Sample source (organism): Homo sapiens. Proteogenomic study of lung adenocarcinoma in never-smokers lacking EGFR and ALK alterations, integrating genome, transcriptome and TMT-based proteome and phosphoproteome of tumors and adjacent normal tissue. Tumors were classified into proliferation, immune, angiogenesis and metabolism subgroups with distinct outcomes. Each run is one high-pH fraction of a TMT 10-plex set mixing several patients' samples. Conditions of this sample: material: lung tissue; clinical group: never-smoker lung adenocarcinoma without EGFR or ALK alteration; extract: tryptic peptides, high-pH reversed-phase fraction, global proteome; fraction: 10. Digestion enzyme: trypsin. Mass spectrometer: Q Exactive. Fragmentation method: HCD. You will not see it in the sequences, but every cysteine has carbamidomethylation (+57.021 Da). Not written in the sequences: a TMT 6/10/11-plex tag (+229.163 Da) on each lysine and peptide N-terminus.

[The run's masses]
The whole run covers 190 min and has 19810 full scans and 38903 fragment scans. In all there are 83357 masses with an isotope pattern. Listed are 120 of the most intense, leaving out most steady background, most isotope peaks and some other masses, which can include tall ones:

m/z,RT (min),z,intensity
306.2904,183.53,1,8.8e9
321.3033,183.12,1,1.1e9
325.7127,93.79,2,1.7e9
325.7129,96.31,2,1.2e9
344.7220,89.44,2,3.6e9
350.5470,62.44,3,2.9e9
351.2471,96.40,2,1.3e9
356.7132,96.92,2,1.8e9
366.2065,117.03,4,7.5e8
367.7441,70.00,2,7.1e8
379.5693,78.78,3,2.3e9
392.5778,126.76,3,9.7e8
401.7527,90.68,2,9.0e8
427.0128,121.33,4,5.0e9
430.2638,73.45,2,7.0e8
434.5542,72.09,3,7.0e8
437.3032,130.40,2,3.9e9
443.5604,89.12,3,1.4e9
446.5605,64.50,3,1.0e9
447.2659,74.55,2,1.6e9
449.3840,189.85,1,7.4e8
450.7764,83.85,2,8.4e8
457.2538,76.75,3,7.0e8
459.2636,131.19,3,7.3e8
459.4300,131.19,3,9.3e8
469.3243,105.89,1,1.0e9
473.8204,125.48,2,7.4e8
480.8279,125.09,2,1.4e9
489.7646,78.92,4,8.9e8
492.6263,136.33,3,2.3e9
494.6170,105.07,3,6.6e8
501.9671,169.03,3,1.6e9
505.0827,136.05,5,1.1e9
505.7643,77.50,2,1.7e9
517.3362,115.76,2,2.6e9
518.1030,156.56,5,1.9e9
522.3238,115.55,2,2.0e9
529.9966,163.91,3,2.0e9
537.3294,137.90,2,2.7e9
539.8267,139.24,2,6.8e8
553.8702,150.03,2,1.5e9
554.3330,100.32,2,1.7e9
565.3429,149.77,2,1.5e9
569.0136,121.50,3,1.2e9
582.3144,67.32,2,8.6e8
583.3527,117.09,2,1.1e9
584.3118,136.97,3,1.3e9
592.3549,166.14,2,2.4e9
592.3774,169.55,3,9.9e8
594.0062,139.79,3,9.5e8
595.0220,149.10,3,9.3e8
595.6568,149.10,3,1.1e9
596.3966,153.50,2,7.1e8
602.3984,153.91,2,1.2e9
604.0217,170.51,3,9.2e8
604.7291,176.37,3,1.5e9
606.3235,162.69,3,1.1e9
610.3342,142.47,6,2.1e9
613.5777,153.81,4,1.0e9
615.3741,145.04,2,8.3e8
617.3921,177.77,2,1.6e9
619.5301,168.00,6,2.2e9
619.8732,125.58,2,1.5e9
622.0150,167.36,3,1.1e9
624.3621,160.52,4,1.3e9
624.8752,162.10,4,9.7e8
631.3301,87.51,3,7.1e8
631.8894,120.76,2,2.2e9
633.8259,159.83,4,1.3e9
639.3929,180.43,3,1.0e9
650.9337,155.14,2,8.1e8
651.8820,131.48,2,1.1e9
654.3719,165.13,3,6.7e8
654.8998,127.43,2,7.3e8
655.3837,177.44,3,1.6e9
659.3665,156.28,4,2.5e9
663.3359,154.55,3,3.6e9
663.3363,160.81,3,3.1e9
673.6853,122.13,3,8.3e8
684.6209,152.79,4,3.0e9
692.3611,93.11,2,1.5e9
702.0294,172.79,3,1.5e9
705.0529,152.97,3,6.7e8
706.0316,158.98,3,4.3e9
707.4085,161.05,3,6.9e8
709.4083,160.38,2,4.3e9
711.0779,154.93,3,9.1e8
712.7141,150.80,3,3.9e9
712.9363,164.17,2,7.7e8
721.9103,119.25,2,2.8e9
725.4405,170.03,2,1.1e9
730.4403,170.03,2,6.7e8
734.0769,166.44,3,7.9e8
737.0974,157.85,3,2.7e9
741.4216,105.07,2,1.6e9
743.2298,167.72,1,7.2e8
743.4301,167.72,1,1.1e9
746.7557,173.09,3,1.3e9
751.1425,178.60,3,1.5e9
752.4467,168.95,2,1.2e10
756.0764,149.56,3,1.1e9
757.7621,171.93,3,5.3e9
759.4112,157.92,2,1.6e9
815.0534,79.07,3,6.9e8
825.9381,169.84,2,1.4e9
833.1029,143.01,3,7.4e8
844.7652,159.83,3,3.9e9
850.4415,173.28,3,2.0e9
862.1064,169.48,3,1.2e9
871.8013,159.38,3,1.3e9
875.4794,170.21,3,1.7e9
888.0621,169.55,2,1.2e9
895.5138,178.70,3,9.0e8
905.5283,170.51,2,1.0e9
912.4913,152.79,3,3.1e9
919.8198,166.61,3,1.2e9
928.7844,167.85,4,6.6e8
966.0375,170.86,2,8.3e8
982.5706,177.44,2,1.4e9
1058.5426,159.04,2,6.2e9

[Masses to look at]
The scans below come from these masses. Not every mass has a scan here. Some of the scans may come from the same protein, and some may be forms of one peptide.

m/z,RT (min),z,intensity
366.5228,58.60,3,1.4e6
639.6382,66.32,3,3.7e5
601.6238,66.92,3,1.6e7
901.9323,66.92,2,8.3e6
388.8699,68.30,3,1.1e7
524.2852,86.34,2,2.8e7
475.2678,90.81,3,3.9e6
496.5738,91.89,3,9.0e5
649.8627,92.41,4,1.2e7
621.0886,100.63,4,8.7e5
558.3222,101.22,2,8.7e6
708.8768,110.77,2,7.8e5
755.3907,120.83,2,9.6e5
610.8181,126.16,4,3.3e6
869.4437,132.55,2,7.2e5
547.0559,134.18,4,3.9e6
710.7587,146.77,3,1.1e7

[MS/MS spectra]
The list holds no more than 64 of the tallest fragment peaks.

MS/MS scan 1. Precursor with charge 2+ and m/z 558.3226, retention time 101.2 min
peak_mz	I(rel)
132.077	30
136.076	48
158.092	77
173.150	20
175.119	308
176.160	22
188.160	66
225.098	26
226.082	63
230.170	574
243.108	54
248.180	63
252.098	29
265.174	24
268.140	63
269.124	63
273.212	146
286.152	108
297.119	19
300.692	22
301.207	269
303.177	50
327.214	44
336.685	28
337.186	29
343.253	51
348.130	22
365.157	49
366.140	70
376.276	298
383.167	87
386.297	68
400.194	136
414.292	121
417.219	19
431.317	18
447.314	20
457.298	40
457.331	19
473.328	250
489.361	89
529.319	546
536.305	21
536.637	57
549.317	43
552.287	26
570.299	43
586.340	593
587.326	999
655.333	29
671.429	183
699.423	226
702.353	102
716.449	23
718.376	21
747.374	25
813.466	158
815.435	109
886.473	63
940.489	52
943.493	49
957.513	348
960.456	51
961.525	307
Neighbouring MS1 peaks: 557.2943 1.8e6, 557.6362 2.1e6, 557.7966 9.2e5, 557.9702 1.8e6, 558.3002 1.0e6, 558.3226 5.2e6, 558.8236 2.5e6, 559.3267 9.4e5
Proposed sequence: AIDGINQR
ID confidence: confident
From: Cathelicidin antimicrobial peptide (CAMP, P49913)
Annotation: y1-NH3 (158.092) | y1 (175.119) | tag ion (230.170) | internal-NQ (243.108) | a1 (273.212) | y2-NH3 (286.152) | b1 (301.207) | y2 (303.177) | a2 (386.297) | y3-NH3 (400.194) | b2 (414.292) | y3 (417.219) | b3 (529.319) | prec-H2O++ (549.317) | y5-NH3 (570.299) | b4 (586.340) | y5 (587.326) | a5 (671.429) | b5 (699.423) | y6 (702.353) | b6 (813.466) | y7 (815.435)

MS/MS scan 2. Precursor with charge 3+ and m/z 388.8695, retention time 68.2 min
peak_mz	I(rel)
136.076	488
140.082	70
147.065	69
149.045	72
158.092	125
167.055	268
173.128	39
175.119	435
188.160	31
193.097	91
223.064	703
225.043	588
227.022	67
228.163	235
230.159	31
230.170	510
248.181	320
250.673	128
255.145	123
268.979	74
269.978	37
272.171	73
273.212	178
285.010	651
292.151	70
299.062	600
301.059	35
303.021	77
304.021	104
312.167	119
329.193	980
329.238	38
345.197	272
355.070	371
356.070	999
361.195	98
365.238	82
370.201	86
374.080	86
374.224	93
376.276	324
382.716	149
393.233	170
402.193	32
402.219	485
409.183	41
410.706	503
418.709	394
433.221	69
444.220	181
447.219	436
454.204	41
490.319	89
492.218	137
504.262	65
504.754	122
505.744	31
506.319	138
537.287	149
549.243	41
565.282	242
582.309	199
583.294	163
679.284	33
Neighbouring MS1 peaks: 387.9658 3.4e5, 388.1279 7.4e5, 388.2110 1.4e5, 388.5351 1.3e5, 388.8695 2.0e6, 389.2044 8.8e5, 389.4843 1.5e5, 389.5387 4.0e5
Proposed sequence: DGYRDGPR
ID confidence: confident
From: Eukaryotic translation initiation factor 4B (EIF4B, P23588)
Annotation: imm Y (136.076) | y1-NH3 (158.092) | y1 (175.119) | tag ion (230.170) | y2-NH3 (255.145) | y2 (272.171) | y5-NH3++ (292.151) | y3-NH3 (312.167) | y3 (329.193) | b1 (345.197) | b4++ (361.195) | a2 (374.224) | y7-NH3++ (402.193) | b2 (402.219) | y7++ (410.706) | b5++ (418.709) | y4 (444.220) | b6++ (447.219) | internal-GYRD (492.218) | a3 (537.287) | b3 (565.282) | y5-H2O (582.309) | y5-NH3 (583.294)

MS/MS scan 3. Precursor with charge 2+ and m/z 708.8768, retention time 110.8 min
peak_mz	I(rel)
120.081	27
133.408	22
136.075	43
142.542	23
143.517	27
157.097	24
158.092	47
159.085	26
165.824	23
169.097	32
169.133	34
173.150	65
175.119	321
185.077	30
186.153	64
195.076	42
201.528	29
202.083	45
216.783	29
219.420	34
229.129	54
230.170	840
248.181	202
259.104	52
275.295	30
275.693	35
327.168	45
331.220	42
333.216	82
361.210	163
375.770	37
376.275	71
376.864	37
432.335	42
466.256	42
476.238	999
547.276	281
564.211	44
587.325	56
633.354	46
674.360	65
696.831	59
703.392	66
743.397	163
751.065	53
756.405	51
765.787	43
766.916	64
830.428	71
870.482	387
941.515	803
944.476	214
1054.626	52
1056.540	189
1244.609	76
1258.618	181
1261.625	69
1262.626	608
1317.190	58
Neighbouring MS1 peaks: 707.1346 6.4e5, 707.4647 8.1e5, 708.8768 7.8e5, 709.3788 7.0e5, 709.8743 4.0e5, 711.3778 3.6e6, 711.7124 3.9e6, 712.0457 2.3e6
Proposed sequence: MDAPVSGGVGAAR
ID confidence: confident
From: 3-hydroxyisobutyrate dehydrogenase, mitochondrial (HIBADH, P31937)
Annotation: internal-GV (157.097) | y1-NH3 (158.092) | internal-AP (169.097) | y1 (175.119) | internal-SGG (202.083) | y2-NH3 (229.129) | tag ion (230.170) | a1 (333.216) | b1 (361.210) | b2 (476.238) | b3 (547.276) | y7 (587.325) | y8 (674.360) | b5 (743.397) | y9-NH3 (756.405) | b6 (830.428) | y10 (870.482) | y11 (941.515) | b8 (944.476) | y12 (1056.540)

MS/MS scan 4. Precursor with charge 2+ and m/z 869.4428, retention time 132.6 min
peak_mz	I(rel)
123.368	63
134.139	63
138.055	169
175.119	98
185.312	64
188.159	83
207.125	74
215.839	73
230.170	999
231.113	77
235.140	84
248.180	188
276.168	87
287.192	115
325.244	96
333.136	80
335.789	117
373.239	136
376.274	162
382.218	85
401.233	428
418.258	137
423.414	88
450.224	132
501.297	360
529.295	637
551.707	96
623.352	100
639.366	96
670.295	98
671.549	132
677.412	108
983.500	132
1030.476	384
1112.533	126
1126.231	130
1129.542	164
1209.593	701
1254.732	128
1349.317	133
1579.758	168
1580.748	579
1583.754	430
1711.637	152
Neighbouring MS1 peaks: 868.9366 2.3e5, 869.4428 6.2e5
Proposed sequence: GNQPEGSMVFTVSR
ID confidence: confident
From: E3 ubiquitin-protein ligase DTX3L (DTX3L, Q8TDB6)
Annotation: y1 (175.119) | tag ion (230.170) | b1 (287.192) | a2 (373.239) | b2 (401.233) | a3 (501.297) | b3 (529.295) | y9 (983.500) | b8 (1030.476) | y10 (1112.533) | b9 (1129.542) | y11 (1209.593)

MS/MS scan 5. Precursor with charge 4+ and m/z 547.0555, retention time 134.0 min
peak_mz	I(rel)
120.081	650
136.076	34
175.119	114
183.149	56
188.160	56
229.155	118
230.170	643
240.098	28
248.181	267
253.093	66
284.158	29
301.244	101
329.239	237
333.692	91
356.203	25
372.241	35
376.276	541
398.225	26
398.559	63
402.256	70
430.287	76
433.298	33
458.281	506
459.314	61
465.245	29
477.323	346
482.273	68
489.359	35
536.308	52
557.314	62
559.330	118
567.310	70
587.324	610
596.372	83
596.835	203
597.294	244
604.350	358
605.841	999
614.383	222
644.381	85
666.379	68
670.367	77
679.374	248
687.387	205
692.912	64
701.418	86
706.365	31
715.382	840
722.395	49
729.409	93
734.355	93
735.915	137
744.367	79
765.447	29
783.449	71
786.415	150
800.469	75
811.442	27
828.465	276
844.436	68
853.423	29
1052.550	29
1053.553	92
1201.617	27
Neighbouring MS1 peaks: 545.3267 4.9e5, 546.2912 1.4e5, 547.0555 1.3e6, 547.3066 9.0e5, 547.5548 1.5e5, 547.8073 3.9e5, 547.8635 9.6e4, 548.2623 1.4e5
Proposed sequence: VEEQLFPLRDDHTK
ID confidence: confident
From: RNA polymerase II subunit A C-terminal domain phosphatase (CTDP1, Q9Y5B0)
Annotation: imm F (120.081) | tag ion (230.170) | internal-DH (253.093) | a1 (301.244) | b1 (329.239) | y4-H2O++ (356.203) | y1 (376.276) | a2 (430.287) | b2 (458.281) | y2-H2O (459.314) | y2 (477.323) | internal-PLRD (482.273) | y7++ (557.314) | a3 (559.330) | b3 (587.324) | y3-H2O (596.372) | y8-H2O++ (596.835) | y8++ (605.841) | y3 (614.383) | y9-H2O++ (670.367) | y9++ (679.374) | a4 (687.387) | b4 (715.382) | y4 (729.409) | internal-PLRDDH (734.355) | y10++ (735.915) | b11++ (786.415) | a5 (800.469) | b5-NH3 (811.442) | b5 (828.465) | y5 (844.436)

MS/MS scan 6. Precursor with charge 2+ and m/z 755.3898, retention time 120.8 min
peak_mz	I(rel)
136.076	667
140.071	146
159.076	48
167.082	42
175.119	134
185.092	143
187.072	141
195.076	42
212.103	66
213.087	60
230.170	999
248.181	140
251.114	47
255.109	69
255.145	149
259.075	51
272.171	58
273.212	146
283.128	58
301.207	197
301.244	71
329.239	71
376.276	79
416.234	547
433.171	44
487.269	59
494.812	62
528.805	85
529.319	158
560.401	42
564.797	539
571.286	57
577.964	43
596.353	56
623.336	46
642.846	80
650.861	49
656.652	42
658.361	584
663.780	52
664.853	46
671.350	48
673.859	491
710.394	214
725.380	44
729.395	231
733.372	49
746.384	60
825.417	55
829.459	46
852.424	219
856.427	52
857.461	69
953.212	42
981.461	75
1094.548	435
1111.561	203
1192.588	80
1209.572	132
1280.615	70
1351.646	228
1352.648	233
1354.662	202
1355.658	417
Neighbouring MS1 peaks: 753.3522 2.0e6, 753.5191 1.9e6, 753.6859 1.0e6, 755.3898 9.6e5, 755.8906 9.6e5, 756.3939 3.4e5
Proposed sequence: ADLEAQRDVTY
ID confidence: confident
From: Ras-related protein Rab-14 (RAB14, P61106)
Annotation: imm Y (136.076) | tag ion (230.170) | a1 (273.212) | y2 (283.128) | b1 (301.207) | b2 (416.234) | b3 (529.319) | b8++ (564.797) | b4 (658.361) | b10++ (664.853) | b5 (729.395) | prec-H2O++ (746.384) | a6 (829.459) | y7 (852.424) | b6 (857.461) | y8 (981.461) | y9 (1094.548) | b8-NH3 (1111.561) | y10 (1209.572)

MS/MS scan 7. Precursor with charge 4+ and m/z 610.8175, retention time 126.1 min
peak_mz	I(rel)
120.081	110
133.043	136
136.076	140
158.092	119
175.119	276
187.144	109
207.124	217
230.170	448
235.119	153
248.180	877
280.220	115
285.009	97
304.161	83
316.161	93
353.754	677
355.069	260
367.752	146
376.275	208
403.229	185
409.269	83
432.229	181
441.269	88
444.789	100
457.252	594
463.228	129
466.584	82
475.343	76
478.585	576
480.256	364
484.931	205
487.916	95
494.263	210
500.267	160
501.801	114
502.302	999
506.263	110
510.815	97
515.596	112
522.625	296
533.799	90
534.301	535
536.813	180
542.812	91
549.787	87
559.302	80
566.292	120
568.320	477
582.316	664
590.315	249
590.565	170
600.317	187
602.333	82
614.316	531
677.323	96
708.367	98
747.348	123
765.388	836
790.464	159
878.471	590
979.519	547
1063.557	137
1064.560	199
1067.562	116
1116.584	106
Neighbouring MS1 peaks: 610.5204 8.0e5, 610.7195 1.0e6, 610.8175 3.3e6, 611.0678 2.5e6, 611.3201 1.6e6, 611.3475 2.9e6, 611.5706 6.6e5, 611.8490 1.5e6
Proposed sequence: KFM(ox)ADCPHTIGVEFGTR
ID confidence: confident
From: Ras-related protein Rab-14 (RAB14, P61106)
Annotation: imm F (120.081) | imm C(cam) (133.043) | y1-NH3 (158.092) | y1 (175.119) | tag ion (230.170) | y3-NH3 (316.161) | b2++ (367.752) | b3++ (441.269) | y4-NH3 (463.228) | y4 (480.256) | b8+++ (487.916) | b5++ (534.301) | y10-H2O++ (549.787) | b6++ (614.316) | y6 (708.367) | y7 (765.388) | y8 (878.471) | y9 (979.519) | y10 (1116.584)

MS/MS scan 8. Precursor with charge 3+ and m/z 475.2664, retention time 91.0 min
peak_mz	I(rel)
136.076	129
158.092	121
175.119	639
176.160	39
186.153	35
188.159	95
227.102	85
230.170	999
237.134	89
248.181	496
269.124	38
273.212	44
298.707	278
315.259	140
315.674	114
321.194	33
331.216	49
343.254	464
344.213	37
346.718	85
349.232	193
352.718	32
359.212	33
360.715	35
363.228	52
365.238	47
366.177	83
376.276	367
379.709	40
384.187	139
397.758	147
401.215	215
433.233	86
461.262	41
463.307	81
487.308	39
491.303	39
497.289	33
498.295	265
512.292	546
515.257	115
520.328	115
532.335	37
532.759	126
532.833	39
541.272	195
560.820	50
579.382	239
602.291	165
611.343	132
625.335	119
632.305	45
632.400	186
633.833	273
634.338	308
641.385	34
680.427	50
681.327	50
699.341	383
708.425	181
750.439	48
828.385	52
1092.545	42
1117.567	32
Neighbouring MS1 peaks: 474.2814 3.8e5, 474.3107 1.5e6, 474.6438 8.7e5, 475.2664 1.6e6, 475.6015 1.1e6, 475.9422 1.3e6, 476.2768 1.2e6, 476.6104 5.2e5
Proposed sequence: LPREPSNPER
ID confidence: confident
From: Eukaryotic translation initiation factor 4B (EIF4B, P23588)
Annotation: y1-NH3 (158.092) | y1 (175.119) | internal-EP (227.102) | tag ion (230.170) | b3++ (298.707) | a1 (315.259) | b1 (343.254) | b4++ (363.228) | y3-NH3 (384.187) | y3 (401.215) | b7++ (512.292) | y4 (515.257) | y9-NH3++ (532.759) | y9++ (541.272) | b8++ (560.820) | b3-NH3 (579.382) | y5 (602.291) | b9++ (625.335) | y6-H2O (681.327) | y6 (699.341) | b4-NH3 (708.425) | y7 (828.385)

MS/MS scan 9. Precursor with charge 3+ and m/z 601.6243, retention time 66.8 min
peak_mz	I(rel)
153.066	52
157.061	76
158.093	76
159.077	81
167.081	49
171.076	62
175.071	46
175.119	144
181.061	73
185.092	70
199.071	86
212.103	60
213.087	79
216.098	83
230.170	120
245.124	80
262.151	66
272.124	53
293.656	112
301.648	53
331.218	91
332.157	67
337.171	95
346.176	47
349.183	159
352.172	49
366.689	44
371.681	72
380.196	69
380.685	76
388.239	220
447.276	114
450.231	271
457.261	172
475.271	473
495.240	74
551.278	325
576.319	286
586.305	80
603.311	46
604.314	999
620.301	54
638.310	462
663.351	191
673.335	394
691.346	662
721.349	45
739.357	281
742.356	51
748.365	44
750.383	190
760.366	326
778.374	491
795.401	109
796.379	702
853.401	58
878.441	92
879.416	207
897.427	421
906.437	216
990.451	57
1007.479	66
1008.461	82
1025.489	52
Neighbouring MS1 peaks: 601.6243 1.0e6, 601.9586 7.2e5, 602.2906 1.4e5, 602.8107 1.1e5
Proposed sequence: TGSESSQTGTSTTSSR
ID confidence: confident
From: Eukaryotic translation initiation factor 4B (EIF4B, P23588)
Annotation: internal-SS-H2O (157.061) | y1-NH3 (158.093) | internal-TG (159.077) | internal-SS (175.071) | y1 (175.119) | internal-SQ (216.098) | tag ion (230.170) | y2-NH3 (245.124) | y2 (262.151) | b1 (331.218) | y3-NH3 (332.157) | y3 (349.183) | b2 (388.239) | a3 (447.276) | y4 (450.231) | b3-H2O (457.261) | b3 (475.271) | y5 (551.278) | a4 (576.319) | b4-H2O (586.305) | b4 (604.314) | y6-H2O (620.301) | y6 (638.310) | a5 (663.351) | b5-H2O (673.335) | b5 (691.346) | y7-H2O (721.349) | y7 (739.357) | a6 (750.383) | b6-H2O (760.366) | b6 (778.374) | y8 (796.379) | a7 (878.441) | y9-H2O (879.416) | y9 (897.427) | b7 (906.437) | b8-NH3 (990.451) | b8 (1007.479) | y10-NH3 (1008.461) | y10 (1025.489)

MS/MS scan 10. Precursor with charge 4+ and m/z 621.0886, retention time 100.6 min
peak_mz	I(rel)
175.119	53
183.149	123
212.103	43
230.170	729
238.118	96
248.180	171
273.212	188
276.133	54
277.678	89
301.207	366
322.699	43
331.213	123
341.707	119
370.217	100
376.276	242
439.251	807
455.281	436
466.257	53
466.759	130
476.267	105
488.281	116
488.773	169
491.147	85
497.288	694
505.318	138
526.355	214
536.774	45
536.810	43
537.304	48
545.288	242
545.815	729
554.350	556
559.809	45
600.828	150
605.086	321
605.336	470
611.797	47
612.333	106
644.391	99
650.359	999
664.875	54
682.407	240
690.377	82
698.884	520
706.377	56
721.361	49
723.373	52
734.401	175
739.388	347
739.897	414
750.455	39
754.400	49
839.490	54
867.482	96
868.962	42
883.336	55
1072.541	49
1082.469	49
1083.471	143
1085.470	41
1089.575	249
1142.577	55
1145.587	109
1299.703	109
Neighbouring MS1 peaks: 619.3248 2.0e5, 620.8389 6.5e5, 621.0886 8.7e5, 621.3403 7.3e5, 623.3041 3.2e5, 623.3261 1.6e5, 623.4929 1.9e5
Proposed sequence: APGVQGQM(ox)APPLPDSEREK
ID confidence: probable
From: Solute carrier family 38 member 10 (SLC38A10, Q9HBR0)
Annotation: tag ion (230.170) | a1 (273.212) | b1 (301.207) | y3-NH3++ (322.699) | y3++ (331.213) | y1 (376.276) | y5++ (439.251) | b3 (455.281) | y10+++ (466.257) | y2 (505.318) | a4 (526.355) | y7-NH3++ (536.774) | y7++ (545.288) | b4 (554.350) | prec-CH4SO++++ (605.086) | prec-CH4SO++++ iso1 (605.336) | y3-NH3 (644.391) | y9++ (650.359) | b5 (682.407) | y10-NH3++ (690.377) | y10++ (698.884) | y11++ (734.401) | a7 (839.490) | b7 (867.482) | y7-NH3 (1072.541) | y7 (1089.575) | y9 (1299.703)

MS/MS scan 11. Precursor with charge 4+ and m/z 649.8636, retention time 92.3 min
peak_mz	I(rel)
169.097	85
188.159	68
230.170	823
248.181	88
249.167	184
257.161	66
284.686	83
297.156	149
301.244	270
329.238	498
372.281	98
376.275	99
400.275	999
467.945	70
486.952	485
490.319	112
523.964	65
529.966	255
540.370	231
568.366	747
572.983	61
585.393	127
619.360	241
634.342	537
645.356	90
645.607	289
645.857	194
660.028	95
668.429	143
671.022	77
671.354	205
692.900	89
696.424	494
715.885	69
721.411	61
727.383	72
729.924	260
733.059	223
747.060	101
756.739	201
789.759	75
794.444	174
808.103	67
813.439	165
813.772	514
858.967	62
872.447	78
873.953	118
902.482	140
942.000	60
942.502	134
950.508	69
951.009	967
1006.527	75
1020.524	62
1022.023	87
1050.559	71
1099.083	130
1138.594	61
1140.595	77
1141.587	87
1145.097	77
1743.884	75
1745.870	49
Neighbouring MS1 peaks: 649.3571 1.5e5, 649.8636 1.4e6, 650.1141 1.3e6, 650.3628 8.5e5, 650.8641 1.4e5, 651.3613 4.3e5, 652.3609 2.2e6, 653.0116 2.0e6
Proposed sequence: VAPAQPSEEGPGRKDENK
ID confidence: confident
From: Eukaryotic translation initiation factor 4B (EIF4B, P23588)
Annotation: internal-AP (169.097) | tag ion (230.170) | internal-PAQ (297.156) | a1 (301.244) | b1 (329.238) | a2 (372.281) | y1 (376.275) | b2 (400.275) | y8+++ (467.945) | y9+++ (486.952) | y2 (490.319) | y10+++ (529.966) | a4 (540.370) | b4 (568.366) | y11+++ (572.983) | y3 (619.360) | y13+++ (634.342) | prec-H2O++++ (645.356) | prec-NH3++++ (645.607) | prec-NH3++++ iso1 (645.857) | b15+++ (660.028) | a5 (668.429) | y8-NH3++ (692.900) | b5 (696.424) | y9-NH3++ (721.411) | y9++ (729.924) | y16+++ (733.059) | y17+++ (756.739) | y10++ (794.444) | y11++ (858.967) | y12++ (902.482) | y13-H2O++ (942.000) | y13-NH3++ (942.502) | y13++ (951.009) | y14-NH3++ (1006.527) | y15++ (1050.559) | y16++ (1099.083) | b9 (1138.594)

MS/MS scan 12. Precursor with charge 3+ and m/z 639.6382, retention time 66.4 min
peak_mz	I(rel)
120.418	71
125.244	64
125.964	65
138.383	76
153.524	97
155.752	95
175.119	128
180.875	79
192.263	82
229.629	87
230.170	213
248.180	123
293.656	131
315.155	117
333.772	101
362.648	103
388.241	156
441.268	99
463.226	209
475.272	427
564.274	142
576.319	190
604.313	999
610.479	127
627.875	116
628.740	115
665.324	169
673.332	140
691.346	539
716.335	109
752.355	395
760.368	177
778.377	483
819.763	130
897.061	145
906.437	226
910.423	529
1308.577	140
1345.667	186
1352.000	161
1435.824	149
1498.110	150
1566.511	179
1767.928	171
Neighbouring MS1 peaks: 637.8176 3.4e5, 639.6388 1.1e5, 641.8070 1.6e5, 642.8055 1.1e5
Against scan 9, this peptide measures about 114.04 Da heavier. The peaks in common include scan 9's b2, b3, b4, b5, b6 and b7. Moved by the same mass: that scan's y3 to 463.226 (y4 here), y4 to 564.274 (y5 here), y5 to 665.324 (y6 here), y6 to 752.355 (y7 here), y8 to 910.423 (y9 here).
Proposed sequence: TGSESSQTGTSTTSSRN
ID confidence: confident
From: Eukaryotic translation initiation factor 4B (EIF4B, P23588)
Annotation: tag ion (230.170) | b2 (388.241) | y4 (463.226) | b3 (475.272) | y5 (564.274) | a4 (576.319) | b4 (604.313) | y6 (665.324) | b5-H2O (673.332) | b5 (691.346) | y7 (752.355) | b6-H2O (760.368) | b6 (778.377) | b7 (906.437) | y9 (910.423)

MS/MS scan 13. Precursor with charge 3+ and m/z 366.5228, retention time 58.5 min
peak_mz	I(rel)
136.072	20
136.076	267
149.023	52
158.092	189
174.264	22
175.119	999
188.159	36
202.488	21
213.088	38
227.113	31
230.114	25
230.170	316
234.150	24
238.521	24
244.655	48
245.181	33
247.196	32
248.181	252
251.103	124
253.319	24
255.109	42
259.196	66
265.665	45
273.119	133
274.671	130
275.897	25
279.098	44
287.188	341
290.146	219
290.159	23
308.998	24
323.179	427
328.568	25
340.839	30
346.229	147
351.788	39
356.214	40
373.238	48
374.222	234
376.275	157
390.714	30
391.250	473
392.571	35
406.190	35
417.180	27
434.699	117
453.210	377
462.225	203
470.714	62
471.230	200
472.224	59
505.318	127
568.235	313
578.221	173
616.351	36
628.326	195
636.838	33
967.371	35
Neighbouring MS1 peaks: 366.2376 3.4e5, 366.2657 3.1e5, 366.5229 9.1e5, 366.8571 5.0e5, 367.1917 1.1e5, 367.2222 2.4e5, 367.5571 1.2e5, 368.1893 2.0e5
Proposed sequence: GSRDYDR
ID confidence: confident
From: Eukaryotic translation initiation factor 4B (EIF4B, P23588)
Annotation: imm Y (136.076) | y1-NH3 (158.092) | y1 (175.119) | tag ion (230.170) | internal-DY-CO (251.103) | a1 (259.196) | b3++ (265.665) | y2-NH3 (273.119) | internal-DY (279.098) | b1 (287.188) | y2 (290.146) | b4++ (323.179) | a2 (346.229) | b2-H2O (356.214) | b2 (374.222) | y6++ (406.190) | y3 (453.210) | b6++ (462.225) | y4 (568.235) | b4-NH3 (628.326)

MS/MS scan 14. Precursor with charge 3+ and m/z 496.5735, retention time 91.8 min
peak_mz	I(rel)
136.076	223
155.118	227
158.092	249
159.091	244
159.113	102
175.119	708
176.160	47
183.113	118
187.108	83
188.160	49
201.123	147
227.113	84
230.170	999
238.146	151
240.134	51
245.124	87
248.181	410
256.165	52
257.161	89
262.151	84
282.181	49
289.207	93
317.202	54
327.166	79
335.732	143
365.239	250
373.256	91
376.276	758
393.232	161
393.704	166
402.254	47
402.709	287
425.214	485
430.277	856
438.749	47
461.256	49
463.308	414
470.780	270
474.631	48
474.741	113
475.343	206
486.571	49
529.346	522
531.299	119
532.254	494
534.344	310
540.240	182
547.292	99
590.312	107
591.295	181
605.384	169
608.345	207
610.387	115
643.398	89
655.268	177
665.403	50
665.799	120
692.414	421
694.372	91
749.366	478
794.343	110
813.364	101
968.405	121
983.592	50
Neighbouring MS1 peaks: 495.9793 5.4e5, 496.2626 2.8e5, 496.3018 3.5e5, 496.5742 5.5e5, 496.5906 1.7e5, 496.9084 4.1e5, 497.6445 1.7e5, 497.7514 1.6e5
Proposed sequence: SWSSRDDYSR
ID confidence: confident
From: Eukaryotic translation initiation factor 4B (EIF4B, P23588)
Annotation: imm Y (136.076) | y1-NH3 (158.092) | imm W (159.091) | y1 (175.119) | tag ion (230.170) | y2-NH3 (245.124) | y2 (262.151) | a1 (289.207) | b1 (317.202) | y3 (425.214) | b6++ (474.741) | b7++ (532.254) | y4 (540.240) | b3 (590.312) | y5 (655.268) | y6-NH3 (794.343) | y8-NH3 (968.405)

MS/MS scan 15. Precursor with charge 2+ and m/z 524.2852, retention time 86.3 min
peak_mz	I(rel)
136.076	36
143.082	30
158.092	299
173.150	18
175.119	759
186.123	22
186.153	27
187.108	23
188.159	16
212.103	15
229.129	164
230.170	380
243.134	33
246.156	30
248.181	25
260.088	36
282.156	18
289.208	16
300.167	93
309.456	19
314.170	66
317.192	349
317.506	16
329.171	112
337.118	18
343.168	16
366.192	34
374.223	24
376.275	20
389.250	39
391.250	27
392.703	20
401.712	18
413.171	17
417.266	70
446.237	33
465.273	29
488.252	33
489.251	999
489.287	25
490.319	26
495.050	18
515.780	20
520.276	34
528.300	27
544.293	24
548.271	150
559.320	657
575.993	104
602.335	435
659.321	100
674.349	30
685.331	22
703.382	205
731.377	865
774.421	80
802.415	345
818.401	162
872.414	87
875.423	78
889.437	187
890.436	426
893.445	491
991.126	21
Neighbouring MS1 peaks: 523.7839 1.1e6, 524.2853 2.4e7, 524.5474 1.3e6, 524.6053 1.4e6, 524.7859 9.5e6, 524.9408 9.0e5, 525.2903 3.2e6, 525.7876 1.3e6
Proposed sequence: SGDLEAAR
ID confidence: confident
From: E3 ubiquitin-protein ligase DTX3L (DTX3L, Q8TDB6)
Annotation: internal-AA (143.082) | y1-NH3 (158.092) | y1 (175.119) | y2-NH3 (229.129) | tag ion (230.170) | internal-LE (243.134) | y2 (246.156) | a1 (289.208) | y3-NH3 (300.167) | internal-LEA (314.170) | y3 (317.192) | y7++ (366.192) | b2 (374.223) | y4 (446.237) | b3 (489.251) | y5 (559.320) | b4 (602.335) | y6 (674.349) | a5 (703.382) | b5 (731.377) | a6 (774.421) | b6 (802.415)

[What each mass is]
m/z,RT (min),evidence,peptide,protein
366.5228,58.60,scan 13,GSRDYDR,EIF4B
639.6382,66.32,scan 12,TGSESSQTGTSTTSSRN,EIF4B
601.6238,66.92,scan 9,TGSESSQTGTSTTSSR,EIF4B
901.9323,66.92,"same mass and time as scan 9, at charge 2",TGSESSQTGTSTTSSR,EIF4B
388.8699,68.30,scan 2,DGYRDGPR,EIF4B
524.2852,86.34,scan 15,SGDLEAAR,DTX3L
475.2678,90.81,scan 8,LPREPSNPER,EIF4B
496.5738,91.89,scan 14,SWSSRDDYSR,EIF4B
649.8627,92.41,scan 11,VAPAQPSEEGPGRKDENK,EIF4B
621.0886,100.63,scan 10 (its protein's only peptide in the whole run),APGVQGQM(ox)APPLPDSEREK,SLC38A10 (rests on one peptide)
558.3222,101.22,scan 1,AIDGINQR,CAMP
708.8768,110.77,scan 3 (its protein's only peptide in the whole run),MDAPVSGGVGAAR,HIBADH (rests on one peptide)
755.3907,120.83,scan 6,ADLEAQRDVTY,RAB14
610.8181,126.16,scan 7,KFM(ox)ADCPHTIGVEFGTR,RAB14
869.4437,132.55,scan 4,GNQPEGSMVFTVSR,DTX3L
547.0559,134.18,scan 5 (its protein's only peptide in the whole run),VEEQLFPLRDDHTK,CTDP1 (rests on one peptide)
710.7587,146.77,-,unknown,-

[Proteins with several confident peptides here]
- Scans 2, 8, 9, 11, 12, 13 and 14: 7 peptides of Eukaryotic translation initiation factor 4B (EIF4B, P23588). These scans cover residues 126-135, 239-246, 262-268, 309-318, 420-436 and 512-529 of its 611 residues.
- Scans 4 and 15: 2 peptides of E3 ubiquitin-protein ligase DTX3L (DTX3L, Q8TDB6). These scans cover residues 284-291 and 608-621 of its 740 residues.
- Scans 6 and 7: 2 peptides of Ras-related protein Rab-14 (RAB14, P61106). These scans cover residues 35-51 and 126-136 of its 215 residues.